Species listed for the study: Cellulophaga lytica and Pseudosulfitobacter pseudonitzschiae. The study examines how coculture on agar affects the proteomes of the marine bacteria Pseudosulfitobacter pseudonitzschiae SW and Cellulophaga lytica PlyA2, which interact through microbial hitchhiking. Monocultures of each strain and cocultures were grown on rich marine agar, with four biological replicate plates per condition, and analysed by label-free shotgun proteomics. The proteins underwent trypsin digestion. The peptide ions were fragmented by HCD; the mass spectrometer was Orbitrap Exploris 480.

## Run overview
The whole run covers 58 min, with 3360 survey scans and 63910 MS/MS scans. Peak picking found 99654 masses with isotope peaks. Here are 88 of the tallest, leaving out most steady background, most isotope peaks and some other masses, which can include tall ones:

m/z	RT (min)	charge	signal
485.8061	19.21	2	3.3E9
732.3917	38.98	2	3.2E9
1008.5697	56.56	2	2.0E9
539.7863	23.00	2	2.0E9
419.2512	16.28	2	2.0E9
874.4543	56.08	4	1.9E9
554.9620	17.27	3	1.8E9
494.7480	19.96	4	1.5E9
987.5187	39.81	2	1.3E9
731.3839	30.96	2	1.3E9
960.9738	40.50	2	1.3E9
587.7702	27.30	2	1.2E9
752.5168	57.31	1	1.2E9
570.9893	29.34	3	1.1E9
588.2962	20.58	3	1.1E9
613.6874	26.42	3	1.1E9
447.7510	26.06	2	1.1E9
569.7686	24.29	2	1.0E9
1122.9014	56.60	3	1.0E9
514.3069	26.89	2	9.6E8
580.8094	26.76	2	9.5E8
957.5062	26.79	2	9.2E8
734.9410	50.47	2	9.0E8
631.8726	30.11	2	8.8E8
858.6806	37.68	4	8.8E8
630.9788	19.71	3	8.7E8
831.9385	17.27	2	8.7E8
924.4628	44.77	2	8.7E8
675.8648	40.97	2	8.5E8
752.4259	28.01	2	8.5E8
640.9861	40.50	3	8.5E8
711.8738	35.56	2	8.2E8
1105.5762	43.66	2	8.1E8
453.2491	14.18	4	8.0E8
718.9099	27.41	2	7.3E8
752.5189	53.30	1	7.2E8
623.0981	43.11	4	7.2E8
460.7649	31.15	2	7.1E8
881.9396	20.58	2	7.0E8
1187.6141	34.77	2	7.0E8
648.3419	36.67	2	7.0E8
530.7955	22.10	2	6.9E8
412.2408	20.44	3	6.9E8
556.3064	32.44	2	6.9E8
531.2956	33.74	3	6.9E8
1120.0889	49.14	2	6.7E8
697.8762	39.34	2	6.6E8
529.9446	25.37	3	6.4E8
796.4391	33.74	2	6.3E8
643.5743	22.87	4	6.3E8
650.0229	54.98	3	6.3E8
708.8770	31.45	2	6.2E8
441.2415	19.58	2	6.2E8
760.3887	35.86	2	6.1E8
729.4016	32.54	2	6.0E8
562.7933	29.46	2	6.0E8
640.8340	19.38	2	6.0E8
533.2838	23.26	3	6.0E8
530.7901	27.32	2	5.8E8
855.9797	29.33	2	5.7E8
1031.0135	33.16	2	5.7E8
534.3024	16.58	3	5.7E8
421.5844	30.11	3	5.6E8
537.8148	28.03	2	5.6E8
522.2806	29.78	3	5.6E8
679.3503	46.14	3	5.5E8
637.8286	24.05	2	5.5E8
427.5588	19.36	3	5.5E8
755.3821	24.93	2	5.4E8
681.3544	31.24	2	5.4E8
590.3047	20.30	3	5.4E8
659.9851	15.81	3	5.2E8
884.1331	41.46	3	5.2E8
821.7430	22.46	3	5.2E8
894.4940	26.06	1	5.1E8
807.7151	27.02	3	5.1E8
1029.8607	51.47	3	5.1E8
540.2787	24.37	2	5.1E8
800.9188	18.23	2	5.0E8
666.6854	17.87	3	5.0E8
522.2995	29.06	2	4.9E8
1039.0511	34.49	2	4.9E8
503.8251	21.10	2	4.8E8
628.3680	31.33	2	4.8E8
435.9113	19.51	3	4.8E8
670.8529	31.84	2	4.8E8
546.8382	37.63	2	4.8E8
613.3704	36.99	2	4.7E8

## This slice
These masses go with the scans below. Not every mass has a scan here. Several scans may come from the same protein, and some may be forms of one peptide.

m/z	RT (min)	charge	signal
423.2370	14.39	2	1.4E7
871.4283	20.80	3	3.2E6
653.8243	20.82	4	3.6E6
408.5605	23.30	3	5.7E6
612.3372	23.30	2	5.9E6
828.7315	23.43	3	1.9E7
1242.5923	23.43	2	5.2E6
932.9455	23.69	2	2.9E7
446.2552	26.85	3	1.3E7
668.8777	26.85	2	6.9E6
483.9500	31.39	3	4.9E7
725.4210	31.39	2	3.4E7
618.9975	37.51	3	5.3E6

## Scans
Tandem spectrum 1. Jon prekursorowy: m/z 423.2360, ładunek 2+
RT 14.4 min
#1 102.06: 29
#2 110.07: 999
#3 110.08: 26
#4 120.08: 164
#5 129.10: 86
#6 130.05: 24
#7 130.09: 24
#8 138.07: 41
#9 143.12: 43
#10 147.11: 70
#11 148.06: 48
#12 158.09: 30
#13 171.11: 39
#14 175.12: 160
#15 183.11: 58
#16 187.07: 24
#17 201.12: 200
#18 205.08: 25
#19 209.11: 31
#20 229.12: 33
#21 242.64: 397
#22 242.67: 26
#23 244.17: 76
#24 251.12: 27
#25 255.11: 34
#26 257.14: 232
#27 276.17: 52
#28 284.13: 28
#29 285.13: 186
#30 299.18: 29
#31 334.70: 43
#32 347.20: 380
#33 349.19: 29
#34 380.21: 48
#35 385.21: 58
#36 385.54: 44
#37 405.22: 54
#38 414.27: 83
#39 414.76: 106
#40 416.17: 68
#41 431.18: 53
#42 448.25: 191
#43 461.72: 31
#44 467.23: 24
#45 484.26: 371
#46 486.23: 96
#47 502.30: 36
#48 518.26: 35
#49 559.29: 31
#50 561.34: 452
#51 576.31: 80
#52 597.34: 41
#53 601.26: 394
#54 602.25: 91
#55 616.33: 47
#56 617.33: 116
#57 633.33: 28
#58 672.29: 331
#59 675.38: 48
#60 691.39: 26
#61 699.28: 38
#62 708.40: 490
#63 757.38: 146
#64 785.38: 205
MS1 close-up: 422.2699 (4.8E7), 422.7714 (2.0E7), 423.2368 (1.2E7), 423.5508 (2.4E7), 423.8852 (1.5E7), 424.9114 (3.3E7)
Candidate: HFLSSVR, 0.99
Source protein: Alpha,alpha-trehalose-phosphate synthase (Celly_2540, F0RIL3)
Peak identities: {"imm. H": 110.07, "imm. F": 120.08, "y1-NH3": 158.09, "y1": 175.12, "a2": 257.14, "b2": 285.13, "b3-H2O": 380.21, "y4": 448.25, "y5": 561.34, "y6": 708.40}
Likely also present: DRVDDALHATR (3+), giving y2 276.17, y3 347.20, y4 484.26, b4 486.23, b5 601.26, b6 672.29, b7 785.38

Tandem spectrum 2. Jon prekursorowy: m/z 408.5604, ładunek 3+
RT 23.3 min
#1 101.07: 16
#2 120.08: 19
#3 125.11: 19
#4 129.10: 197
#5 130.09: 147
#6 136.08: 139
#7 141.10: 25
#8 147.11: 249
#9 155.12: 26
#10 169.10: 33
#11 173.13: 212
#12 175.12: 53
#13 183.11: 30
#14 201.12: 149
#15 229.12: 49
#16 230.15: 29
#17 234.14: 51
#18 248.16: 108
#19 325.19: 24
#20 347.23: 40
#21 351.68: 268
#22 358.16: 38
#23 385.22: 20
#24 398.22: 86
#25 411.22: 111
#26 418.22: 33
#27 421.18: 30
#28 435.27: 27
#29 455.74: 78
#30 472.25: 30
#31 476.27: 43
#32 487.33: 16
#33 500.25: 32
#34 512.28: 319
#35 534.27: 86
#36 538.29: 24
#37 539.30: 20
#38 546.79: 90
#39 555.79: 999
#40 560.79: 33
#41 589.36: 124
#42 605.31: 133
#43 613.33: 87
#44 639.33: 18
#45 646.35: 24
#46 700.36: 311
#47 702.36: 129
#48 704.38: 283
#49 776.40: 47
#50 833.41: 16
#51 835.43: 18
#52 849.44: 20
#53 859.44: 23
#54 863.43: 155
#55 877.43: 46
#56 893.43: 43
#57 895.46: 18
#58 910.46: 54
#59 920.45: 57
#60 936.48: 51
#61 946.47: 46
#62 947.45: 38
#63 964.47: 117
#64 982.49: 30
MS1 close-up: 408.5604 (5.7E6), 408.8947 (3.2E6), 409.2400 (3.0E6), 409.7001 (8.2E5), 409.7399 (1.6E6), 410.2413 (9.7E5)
Candidate: LSIDRLDYTK, 0.99
Source protein: Alpha,alpha-trehalose-phosphate synthase (Celly_2540, F0RIL3)
Peak identities: {"y1-H2O": 129.10, "y1-NH3": 130.09, "imm. Y": 136.08, "y1": 147.11, "a2": 173.13, "b2-H2O": 183.11, "b2": 201.12, "int(ID)": 229.12, "y2-H2O": 230.15, "y2": 248.16, "y6++": 398.22, "y3": 411.22, "y7++": 455.74, "int(SIDR)": 472.25, "int(DRLD)": 500.25, "y8++": 512.28, "y9-H2O++": 546.79, "y9++": 555.79, "y5": 639.33, "y7-NH3": 893.43, "y7": 910.46}

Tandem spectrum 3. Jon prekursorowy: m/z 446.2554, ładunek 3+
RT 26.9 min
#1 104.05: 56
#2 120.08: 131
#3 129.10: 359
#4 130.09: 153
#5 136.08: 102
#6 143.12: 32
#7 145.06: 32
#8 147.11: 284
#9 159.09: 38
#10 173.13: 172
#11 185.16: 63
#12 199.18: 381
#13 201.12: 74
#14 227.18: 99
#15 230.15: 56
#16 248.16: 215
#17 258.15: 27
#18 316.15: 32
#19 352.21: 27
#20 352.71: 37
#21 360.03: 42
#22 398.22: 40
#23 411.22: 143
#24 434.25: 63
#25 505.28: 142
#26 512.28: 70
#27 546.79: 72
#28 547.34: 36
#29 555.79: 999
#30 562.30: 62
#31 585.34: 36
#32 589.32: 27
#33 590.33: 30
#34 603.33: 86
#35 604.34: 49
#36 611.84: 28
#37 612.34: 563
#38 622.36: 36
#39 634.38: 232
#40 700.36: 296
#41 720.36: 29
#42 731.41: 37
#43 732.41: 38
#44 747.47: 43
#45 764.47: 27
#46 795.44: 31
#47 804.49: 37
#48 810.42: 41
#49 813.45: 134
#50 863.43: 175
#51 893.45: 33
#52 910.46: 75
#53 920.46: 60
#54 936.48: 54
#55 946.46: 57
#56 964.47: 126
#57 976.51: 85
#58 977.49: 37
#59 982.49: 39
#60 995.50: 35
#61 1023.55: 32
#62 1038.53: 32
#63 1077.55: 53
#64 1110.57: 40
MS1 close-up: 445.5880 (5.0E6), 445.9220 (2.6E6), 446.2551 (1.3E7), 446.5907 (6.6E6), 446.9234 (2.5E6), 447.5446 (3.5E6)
Relative to scan 2, the neutral mass is about 113.08 Da heavier. The peaks in common include scan 2's y1, y2, y3, y6++, y7, y8++ and y9++.
Candidate: ILSIDRLDYTK, 0.99
Source protein: Alpha,alpha-trehalose-phosphate synthase (Celly_2540, F0RIL3)
Peak identities: {"y1-H2O": 129.10, "y1-NH3": 130.09, "imm. Y": 136.08, "y1": 147.11, "int(LS-CO)": 173.13, "a2": 199.18, "int(LS)": 201.12, "b2": 227.18, "y2-H2O": 230.15, "y2": 248.16, "int(SID)": 316.15, "y6++": 398.22, "y3": 411.22, "y8++": 512.28, "y9-H2O++": 546.79, "y9++": 555.79, "y10-H2O++": 603.33, "y10++": 612.34, "y6": 795.44, "y7-NH3": 893.45, "y7": 910.46, "y8": 1023.55, "y9": 1110.57}

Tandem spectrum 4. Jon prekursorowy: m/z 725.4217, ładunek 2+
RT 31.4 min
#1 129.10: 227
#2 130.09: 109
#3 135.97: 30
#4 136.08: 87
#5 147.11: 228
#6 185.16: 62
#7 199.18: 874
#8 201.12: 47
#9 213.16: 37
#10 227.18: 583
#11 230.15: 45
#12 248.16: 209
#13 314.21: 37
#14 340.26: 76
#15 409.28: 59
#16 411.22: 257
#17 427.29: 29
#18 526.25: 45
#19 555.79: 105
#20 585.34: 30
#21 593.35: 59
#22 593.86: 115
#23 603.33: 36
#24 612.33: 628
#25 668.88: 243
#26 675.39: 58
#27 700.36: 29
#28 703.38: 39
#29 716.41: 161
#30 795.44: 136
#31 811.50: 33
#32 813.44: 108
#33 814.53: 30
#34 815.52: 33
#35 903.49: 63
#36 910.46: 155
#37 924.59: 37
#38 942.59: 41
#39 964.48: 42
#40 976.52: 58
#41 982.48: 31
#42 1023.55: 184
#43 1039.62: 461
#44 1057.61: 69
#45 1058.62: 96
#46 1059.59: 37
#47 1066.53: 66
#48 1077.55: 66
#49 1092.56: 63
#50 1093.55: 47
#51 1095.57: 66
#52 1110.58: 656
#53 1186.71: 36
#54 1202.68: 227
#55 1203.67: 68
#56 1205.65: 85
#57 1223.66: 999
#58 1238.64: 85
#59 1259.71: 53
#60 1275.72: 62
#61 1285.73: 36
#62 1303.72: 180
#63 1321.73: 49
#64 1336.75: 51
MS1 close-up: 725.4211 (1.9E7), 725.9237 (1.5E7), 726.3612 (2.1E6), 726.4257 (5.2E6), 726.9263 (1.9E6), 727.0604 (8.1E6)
Relative to scan 3, the neutral mass is about 113.08 Da heavier. The peaks in common include that scan's y2, y3, y6, y7, y8, y9, y9++ and y10++.
Candidate: LILSIDRLDYTK, 0.99
Source protein: Alpha,alpha-trehalose-phosphate synthase (Celly_2540, F0RIL3)
Peak identities: {"y1-H2O": 129.10, "y1-NH3": 130.09, "imm. Y": 136.08, "y1": 147.11, "a2": 199.18, "int(LS)": 201.12, "b2": 227.18, "y2-H2O": 230.15, "y2": 248.16, "int(ILS)": 314.21, "b3": 340.26, "b4-H2O": 409.28, "y3": 411.22, "b4": 427.29, "y4": 526.25, "y9++": 555.79, "y10-H2O++": 603.33, "y10++": 612.33, "y11++": 668.88, "prec-H2O++": 716.41, "y6": 795.44, "b7": 811.50, "y7": 910.46, "b8": 924.59, "y8": 1023.55, "b9": 1039.62, "y9-H2O": 1092.56, "y9-NH3": 1093.55, "y9": 1110.58, "b10": 1202.68, "y10-H2O": 1205.65, "y10": 1223.66, "b11-H2O": 1285.73, "b11": 1303.72, "y11": 1336.75}

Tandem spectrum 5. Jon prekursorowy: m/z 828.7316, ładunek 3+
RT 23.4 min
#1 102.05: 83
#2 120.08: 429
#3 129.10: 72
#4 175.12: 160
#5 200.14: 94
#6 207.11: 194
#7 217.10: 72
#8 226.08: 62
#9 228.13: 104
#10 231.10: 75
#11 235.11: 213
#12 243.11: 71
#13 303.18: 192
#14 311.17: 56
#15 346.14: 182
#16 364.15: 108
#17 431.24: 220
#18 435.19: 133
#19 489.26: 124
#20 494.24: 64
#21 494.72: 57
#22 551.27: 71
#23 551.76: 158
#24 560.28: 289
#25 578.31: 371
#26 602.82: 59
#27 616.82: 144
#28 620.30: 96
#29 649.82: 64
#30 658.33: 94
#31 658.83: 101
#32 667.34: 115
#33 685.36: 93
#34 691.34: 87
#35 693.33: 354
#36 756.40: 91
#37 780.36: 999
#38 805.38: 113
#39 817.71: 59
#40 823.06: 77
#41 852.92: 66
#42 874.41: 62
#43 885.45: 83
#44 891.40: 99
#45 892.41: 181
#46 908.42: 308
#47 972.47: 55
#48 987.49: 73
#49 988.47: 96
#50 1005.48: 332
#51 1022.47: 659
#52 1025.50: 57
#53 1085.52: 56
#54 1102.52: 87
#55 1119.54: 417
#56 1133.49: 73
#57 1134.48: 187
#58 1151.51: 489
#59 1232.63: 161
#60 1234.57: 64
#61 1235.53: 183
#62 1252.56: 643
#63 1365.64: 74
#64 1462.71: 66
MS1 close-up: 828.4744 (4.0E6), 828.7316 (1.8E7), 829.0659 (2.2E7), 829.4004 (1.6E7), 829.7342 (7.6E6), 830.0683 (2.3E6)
Candidate: FSEAGKANSLNITENQSDFQQR, 0.99
Source protein: Alpha,alpha-trehalose-phosphate synthase (Celly_2540, F0RIL3)
Peak identities: {"imm. E": 102.05, "imm. F": 120.08, "y1": 175.12, "int(KA)": 200.14, "a2": 207.11, "b2-H2O": 217.10, "int(LN)": 228.13, "int(TE)": 231.10, "b2": 235.11, "int(NQ)": 243.11, "y2": 303.18, "b3-H2O": 346.14, "b3": 364.15, "y3": 431.24, "b4": 435.19, "b11-H2O++": 551.27, "b11-NH3++": 551.76, "b11++": 560.28, "y4": 578.31, "b12++": 616.82, "b6": 620.30, "b13-H2O++": 658.33, "b13-NH3++": 658.83, "b13++": 667.34, "b7": 691.34, "y5": 693.33, "y6": 780.36, "b8": 805.38, "prec-NH3+++": 823.06, "b16++": 852.92, "b9-H2O": 874.41, "y7-NH3": 891.40, "b9": 892.41, "y7": 908.42, "b10-H2O": 987.49, "b10-NH3": 988.47, "y8": 1022.47, "y18++": 1025.50, "b11-NH3": 1102.52, "b11": 1119.54, "y9-H2O": 1133.49, "y9-NH3": 1134.48, "y9": 1151.51, "b12": 1232.63, "y10-NH3": 1235.53, "y10": 1252.56, "y11": 1365.64}

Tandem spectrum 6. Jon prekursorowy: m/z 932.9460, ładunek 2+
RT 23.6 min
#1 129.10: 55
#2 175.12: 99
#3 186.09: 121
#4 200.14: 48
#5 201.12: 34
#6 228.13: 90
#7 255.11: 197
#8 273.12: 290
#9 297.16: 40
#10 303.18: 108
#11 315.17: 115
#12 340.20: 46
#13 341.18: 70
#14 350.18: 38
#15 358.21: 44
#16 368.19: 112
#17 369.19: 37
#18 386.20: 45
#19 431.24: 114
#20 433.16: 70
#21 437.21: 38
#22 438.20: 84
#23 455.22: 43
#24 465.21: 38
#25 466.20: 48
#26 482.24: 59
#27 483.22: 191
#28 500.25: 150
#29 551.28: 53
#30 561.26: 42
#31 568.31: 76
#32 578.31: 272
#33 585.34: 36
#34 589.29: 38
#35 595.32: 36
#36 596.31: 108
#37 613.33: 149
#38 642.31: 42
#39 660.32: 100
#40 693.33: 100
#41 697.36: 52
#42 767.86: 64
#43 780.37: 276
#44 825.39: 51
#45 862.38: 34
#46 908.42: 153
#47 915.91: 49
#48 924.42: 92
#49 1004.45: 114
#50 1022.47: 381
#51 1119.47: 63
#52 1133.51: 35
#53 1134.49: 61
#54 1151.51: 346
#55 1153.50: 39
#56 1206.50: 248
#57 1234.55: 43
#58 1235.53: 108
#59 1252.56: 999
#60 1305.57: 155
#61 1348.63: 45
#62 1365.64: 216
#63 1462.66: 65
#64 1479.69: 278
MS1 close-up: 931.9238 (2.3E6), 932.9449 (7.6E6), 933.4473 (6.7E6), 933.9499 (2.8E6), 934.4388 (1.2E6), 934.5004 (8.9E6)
Against scan 5, this peptide measures about 619.30 Da lighter. Shared peaks include scan 5's y4, y5, y6, y7, y8, y9, y10 and y11. Moved by the same mass: scan 5's b8 to 186.09 (b2 here), b9 to 273.12 (b3 here), b11 to 500.25 (b5 here), b12 to 613.33 (b6 here).
Candidate: ANSLNITENQSDFQQR, 0.99
Source protein: Alpha,alpha-trehalose-phosphate synthase (Celly_2540, F0RIL3)
Peak identities: {"y1": 175.12, "b2": 186.09, "int(LN-CO)": 200.14, "int(SL)": 201.12, "int(LN)": 228.13, "b3-H2O": 255.11, "b3": 273.12, "int(NSL-H2O)": 297.16, "y2": 303.18, "int(NSL)": 315.17, "a4": 358.21, "b4-H2O": 368.19, "b4": 386.20, "y3": 431.24, "b5-H2O": 482.24, "b5-NH3": 483.22, "b5": 500.25, "y4": 578.31, "a6": 585.34, "b6-H2O": 595.32, "b6-NH3": 596.31, "b6": 613.33, "y5": 693.33, "b7-NH3": 697.36, "y6": 780.37, "y7": 908.42, "y8": 1022.47, "y9-H2O": 1133.51, "y9-NH3": 1134.49, "y9": 1151.51, "y10-H2O": 1234.55, "y10-NH3": 1235.53, "y10": 1252.56, "y11": 1365.64, "y12-NH3": 1462.66, "y12": 1479.69}

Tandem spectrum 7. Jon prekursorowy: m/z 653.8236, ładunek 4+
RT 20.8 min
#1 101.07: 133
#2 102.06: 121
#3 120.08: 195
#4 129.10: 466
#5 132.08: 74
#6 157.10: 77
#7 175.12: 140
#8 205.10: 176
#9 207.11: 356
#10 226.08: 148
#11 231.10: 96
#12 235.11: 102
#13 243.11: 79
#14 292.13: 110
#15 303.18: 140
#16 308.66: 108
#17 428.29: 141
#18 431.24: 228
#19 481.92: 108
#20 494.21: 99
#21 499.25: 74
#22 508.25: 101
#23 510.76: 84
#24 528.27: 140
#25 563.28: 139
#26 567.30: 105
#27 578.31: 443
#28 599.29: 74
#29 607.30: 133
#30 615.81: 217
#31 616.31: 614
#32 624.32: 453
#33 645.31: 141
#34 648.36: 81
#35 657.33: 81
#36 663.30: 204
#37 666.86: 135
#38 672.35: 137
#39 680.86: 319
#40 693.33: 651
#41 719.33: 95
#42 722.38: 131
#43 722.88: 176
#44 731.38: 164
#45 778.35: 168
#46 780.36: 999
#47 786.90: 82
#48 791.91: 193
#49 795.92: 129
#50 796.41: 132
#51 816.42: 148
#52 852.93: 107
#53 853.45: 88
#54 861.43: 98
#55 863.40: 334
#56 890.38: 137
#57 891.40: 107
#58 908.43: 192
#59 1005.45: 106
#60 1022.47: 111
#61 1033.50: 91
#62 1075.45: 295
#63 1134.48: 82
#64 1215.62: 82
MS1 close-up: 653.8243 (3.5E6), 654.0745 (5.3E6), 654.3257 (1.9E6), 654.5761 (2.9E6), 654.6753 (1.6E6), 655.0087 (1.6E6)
Compared with scan 5, this peptide measures about 128.09 Da heavier. Shared peaks include scan 5's y1, y2, y3, y4, y5, y6, y7 and y8. Moved by the same mass, divided by the ion's charge: that scan's b4 to 563.28 (b5 here), b11++ to 624.32 (b12++ here), b12++ to 680.86 (b13++ here), b13++ to 731.38 (b14++ here).
Candidate: KFSEAGKANSLNITENQSDFQQR, 0.99
Source protein: Alpha,alpha-trehalose-phosphate synthase (Celly_2540, F0RIL3)
Peak identities: {"imm. Q": 101.07, "imm. E": 102.06, "imm. F": 120.08, "y1": 175.12, "int(FS-CO)": 207.11, "int(TE)": 231.10, "int(FS)": 235.11, "int(NQ)": 243.11, "y2": 303.18, "y3": 431.24, "b10++": 510.76, "b5": 563.28, "b11++": 567.30, "y4": 578.31, "b12-NH3++": 615.81, "b12++": 624.32, "b13-NH3++": 672.35, "b13++": 680.86, "y5": 693.33, "b14-H2O++": 722.38, "b14-H2O++ isotope": 722.88, "b14++": 731.38, "y6": 780.36, "b15-H2O++": 786.90, "b15++": 795.92, "b16++": 852.93, "y7-NH3": 891.40, "y7": 908.43, "y8": 1022.47, "y9-NH3": 1134.48}

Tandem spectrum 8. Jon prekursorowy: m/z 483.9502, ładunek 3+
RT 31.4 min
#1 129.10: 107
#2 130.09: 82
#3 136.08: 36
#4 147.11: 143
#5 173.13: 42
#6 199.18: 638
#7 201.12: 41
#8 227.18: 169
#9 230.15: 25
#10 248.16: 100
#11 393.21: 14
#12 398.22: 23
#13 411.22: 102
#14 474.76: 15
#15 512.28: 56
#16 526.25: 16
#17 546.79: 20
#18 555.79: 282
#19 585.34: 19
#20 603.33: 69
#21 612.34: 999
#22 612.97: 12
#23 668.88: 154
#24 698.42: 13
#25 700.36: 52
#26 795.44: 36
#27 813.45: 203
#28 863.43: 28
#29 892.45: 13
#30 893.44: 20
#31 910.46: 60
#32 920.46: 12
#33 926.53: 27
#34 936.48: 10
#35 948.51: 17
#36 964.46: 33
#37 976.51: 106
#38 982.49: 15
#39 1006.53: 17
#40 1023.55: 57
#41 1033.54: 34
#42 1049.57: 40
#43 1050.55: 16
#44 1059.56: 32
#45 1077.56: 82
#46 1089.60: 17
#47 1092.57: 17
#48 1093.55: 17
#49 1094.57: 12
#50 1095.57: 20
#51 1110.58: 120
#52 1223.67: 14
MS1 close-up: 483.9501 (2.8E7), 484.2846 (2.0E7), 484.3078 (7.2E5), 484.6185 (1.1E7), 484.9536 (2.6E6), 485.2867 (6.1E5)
The same neutral mass as scan 4, at another charge and at about the same time. Shared peaks include that scan's y6, y7, y8, y9, y9++, y10, y10++ and y11++.
Candidate: LILSIDRLDYTK, 0.99
Source protein: Alpha,alpha-trehalose-phosphate synthase (Celly_2540, F0RIL3)
Peak identities: {"y1-H2O": 129.10, "y1-NH3": 130.09, "imm. Y": 136.08, "y1": 147.11, "int(LS-CO)": 173.13, "a2": 199.18, "int(LS)": 201.12, "b2": 227.18, "y2-H2O": 230.15, "y2": 248.16, "y3-H2O": 393.21, "y6++": 398.22, "y3": 411.22, "y8++": 512.28, "y4": 526.25, "y9-H2O++": 546.79, "y9++": 555.79, "y10-H2O++": 603.33, "y10++": 612.34, "y11++": 668.88, "y6": 795.44, "y7-H2O": 892.45, "y7-NH3": 893.44, "y7": 910.46, "y8-NH3": 1006.53, "y8": 1023.55, "y9-H2O": 1092.57, "y9-NH3": 1093.55, "y9": 1110.58, "y10": 1223.67}

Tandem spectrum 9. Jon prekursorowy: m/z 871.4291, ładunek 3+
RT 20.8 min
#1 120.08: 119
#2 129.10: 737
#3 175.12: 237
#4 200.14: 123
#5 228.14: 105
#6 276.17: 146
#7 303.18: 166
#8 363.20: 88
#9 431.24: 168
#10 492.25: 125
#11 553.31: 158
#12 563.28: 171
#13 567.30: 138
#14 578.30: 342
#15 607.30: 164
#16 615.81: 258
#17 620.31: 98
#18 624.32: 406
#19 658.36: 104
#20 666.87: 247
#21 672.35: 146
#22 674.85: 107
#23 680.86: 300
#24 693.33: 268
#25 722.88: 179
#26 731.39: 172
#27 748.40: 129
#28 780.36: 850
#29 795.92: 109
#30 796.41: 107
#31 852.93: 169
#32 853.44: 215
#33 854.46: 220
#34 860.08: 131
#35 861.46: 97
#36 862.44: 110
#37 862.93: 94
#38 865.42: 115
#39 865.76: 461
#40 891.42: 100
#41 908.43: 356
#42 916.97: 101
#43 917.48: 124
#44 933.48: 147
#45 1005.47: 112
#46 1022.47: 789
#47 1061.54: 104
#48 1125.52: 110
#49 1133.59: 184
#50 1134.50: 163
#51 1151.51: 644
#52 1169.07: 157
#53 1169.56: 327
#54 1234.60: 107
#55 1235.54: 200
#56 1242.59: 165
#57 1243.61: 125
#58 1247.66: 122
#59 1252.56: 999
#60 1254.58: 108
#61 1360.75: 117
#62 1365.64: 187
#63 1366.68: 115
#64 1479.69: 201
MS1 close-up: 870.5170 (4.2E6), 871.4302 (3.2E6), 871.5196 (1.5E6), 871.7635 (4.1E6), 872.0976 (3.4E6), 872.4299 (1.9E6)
Same neutral mass as scan 7, in a different charge state and at about the same time. Recurring here: scan 7's y1, y2, y3, y4, y5, y6, y7 and y8.
Candidate: KFSEAGKANSLNITENQSDFQQR, 0.99
Source protein: Alpha,alpha-trehalose-phosphate synthase (Celly_2540, F0RIL3)
Peak identities: {"imm. F": 120.08, "y1": 175.12, "int(KA)": 200.14, "int(LN)": 228.14, "b2": 276.17, "y2": 303.18, "b3": 363.20, "y3": 431.24, "b4": 492.25, "b5": 563.28, "b11++": 567.30, "y4": 578.30, "b12-NH3++": 615.81, "b6": 620.31, "b12++": 624.32, "b13-NH3++": 672.35, "b13++": 680.86, "y5": 693.33, "b14-NH3++": 722.88, "b14++": 731.39, "b7": 748.40, "y6": 780.36, "b15++": 795.92, "b16++": 852.93, "prec-H2O+++": 865.42, "prec-NH3+++": 865.76, "y7": 908.43, "b17++": 916.97, "b17++ isotope": 917.48, "b9": 933.48, "y8": 1022.47, "y20++": 1125.52, "b11": 1133.59, "y9-NH3": 1134.50, "y9": 1151.51, "y21++": 1169.07, "y21++ isotope": 1169.56, "y10-NH3": 1235.54, "y22++": 1242.59, "b12": 1247.66, "y10": 1252.56, "b13": 1360.75, "y11": 1365.64, "y12": 1479.69}

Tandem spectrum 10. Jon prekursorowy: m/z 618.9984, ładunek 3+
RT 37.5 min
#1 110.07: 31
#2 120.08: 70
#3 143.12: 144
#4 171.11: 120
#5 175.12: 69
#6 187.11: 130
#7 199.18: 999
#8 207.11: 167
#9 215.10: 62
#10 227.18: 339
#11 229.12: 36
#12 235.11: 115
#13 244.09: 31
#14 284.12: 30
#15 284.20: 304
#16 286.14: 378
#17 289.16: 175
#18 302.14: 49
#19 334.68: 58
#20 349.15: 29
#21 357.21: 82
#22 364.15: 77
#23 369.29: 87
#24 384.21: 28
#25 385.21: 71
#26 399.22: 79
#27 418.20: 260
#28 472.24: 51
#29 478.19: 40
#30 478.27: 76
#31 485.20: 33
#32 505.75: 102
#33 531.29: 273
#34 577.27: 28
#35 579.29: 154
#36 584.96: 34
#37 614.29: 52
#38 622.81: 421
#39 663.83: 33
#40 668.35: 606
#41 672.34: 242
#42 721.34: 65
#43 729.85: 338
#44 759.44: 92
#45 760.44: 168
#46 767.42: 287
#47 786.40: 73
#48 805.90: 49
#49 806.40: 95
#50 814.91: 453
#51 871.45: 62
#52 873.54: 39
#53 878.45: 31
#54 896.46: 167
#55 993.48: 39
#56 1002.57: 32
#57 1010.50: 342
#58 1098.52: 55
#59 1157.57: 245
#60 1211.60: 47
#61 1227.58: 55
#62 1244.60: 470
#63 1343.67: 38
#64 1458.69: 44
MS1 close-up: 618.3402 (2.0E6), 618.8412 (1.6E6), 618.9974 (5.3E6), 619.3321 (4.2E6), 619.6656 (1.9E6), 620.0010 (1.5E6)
Candidate: LLGLDVSFNEVHIENR, 0.99
Source protein: Alpha,alpha-trehalose-phosphate synthase (Celly_2540, F0RIL3)
Peak identities: {"imm. H": 110.07, "imm. F": 120.08, "int(LG-CO)": 143.12, "int(LG)": 171.11, "y1": 175.12, "int(VS)": 187.11, "a2": 199.18, "int(SF-CO)": 207.11, "int(DV)": 215.10, "b2": 227.18, "int(LD)": 229.12, "int(SF)": 235.11, "int(NE)": 244.09, "int(DVS-H2O)": 284.12, "b3": 284.20, "int(GLD)": 286.14, "y2": 289.16, "int(DVS)": 302.14, "y5++": 334.68, "int(SFN)": 349.15, "y6++": 384.21, "int(GLDV)": 385.21, "int(LGLD)": 399.22, "y3": 418.20, "int(SFNE)": 478.19, "y8++": 505.75, "y4": 531.29, "y9++": 579.29, "y10-NH3++": 614.29, "y10++": 622.81, "y11-NH3++": 663.83, "y5": 668.35, "y11++": 672.34, "y12-NH3++": 721.34, "y12++": 729.85, "y6": 767.42, "y13++": 786.40, "y14-H2O++": 805.90, "y14-NH3++": 806.40, "y14++": 814.91, "y15++": 871.45, "y7-H2O": 878.45, "y7": 896.46, "y8-NH3": 993.48, "y8": 1010.50, "y9": 1157.57, "y10-NH3": 1227.58, "y10": 1244.60, "y11": 1343.67, "y12": 1458.69}

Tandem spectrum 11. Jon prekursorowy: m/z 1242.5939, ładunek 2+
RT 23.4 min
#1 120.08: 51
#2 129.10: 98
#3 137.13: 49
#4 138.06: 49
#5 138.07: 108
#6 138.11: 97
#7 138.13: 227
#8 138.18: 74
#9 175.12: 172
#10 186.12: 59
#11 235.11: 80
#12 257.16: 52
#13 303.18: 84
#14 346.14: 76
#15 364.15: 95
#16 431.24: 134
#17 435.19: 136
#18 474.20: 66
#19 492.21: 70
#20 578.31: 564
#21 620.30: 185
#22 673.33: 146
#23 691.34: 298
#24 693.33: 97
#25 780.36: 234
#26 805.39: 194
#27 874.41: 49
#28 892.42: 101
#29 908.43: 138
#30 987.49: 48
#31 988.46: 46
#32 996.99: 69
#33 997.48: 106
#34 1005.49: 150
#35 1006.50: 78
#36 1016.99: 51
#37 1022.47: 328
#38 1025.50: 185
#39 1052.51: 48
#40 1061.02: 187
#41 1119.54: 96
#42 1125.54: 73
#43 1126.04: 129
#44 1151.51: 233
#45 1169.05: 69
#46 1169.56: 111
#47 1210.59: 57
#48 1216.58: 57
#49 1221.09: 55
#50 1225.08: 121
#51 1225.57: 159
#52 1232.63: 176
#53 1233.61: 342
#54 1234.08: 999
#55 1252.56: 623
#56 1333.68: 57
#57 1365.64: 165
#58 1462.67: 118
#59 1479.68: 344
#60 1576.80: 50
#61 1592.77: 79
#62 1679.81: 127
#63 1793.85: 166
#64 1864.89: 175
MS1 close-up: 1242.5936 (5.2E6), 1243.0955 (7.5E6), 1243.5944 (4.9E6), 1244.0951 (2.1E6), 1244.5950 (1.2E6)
Same neutral mass as scan 5, in a different charge state and at about the same time. Recurring here: that scan's y5, y6, y7, y8, y9, y10, y11 and y18++.
Candidate: FSEAGKANSLNITENQSDFQQR, 0.99
Source protein: Alpha,alpha-trehalose-phosphate synthase (Celly_2540, F0RIL3)
Peak identities: {"imm. F": 120.08, "y1": 175.12, "int(GK)": 186.12, "b2": 235.11, "int(AGK)": 257.16, "y2": 303.18, "b3-H2O": 346.14, "b3": 364.15, "y3": 431.24, "b4": 435.19, "b5-H2O": 474.20, "b5": 492.21, "y4": 578.31, "b6": 620.30, "b7-H2O": 673.33, "b7": 691.34, "y5": 693.33, "y6": 780.36, "b8": 805.39, "b9-H2O": 874.41, "b9": 892.42, "y7": 908.43, "b10-H2O": 987.49, "y17++": 996.99, "y18-NH3++": 1016.99, "y8": 1022.47, "y18++": 1025.50, "y19-NH3++": 1052.51, "y19++": 1061.02, "b11": 1119.54, "y20++": 1125.54, "y20++ isotope": 1126.04, "y9": 1151.51, "y21++": 1169.05, "y21++ isotope": 1169.56, "b12": 1232.63, "prec-NH3++": 1234.08, "y10": 1252.56, "b13": 1333.68, "y11": 1365.64, "y12-NH3": 1462.67, "y12": 1479.68, "y13": 1592.77, "y14": 1679.81, "y15": 1793.85, "y16": 1864.89}

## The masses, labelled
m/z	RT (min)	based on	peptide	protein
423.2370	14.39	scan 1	HFLSSVR	Alpha,alpha-trehalose-phosphate synthase (F0RIL3)
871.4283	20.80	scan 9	KFSEAGKANSLNITENQSDFQQR	Alpha,alpha-trehalose-phosphate synthase (F0RIL3)
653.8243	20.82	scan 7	KFSEAGKANSLNITENQSDFQQR	Alpha,alpha-trehalose-phosphate synthase (F0RIL3)
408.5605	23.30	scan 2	LSIDRLDYTK	Alpha,alpha-trehalose-phosphate synthase (F0RIL3)
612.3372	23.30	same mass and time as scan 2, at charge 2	LSIDRLDYTK	Alpha,alpha-trehalose-phosphate synthase (F0RIL3)
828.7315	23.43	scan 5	FSEAGKANSLNITENQSDFQQR	Alpha,alpha-trehalose-phosphate synthase (F0RIL3)
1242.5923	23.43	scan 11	FSEAGKANSLNITENQSDFQQR	Alpha,alpha-trehalose-phosphate synthase (F0RIL3)
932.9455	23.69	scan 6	ANSLNITENQSDFQQR	Alpha,alpha-trehalose-phosphate synthase (F0RIL3)
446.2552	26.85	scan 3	ILSIDRLDYTK	Alpha,alpha-trehalose-phosphate synthase (F0RIL3)
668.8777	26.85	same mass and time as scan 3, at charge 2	ILSIDRLDYTK	Alpha,alpha-trehalose-phosphate synthase (F0RIL3)
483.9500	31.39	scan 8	LILSIDRLDYTK	Alpha,alpha-trehalose-phosphate synthase (F0RIL3)
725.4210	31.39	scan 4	LILSIDRLDYTK	Alpha,alpha-trehalose-phosphate synthase (F0RIL3)
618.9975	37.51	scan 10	LLGLDVSFNEVHIENR	Alpha,alpha-trehalose-phosphate synthase (F0RIL3)

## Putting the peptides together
- Scans 1, 2, 3, 4, 5, 6, 7, 8, 9, 10 and 11: 8 peptides of Alpha,alpha-trehalose-phosphate synthase (Celly_2540, F0RIL3). These scans cover residues 204-210, 212-227, 242-264 and 277-288 of its 735 residues.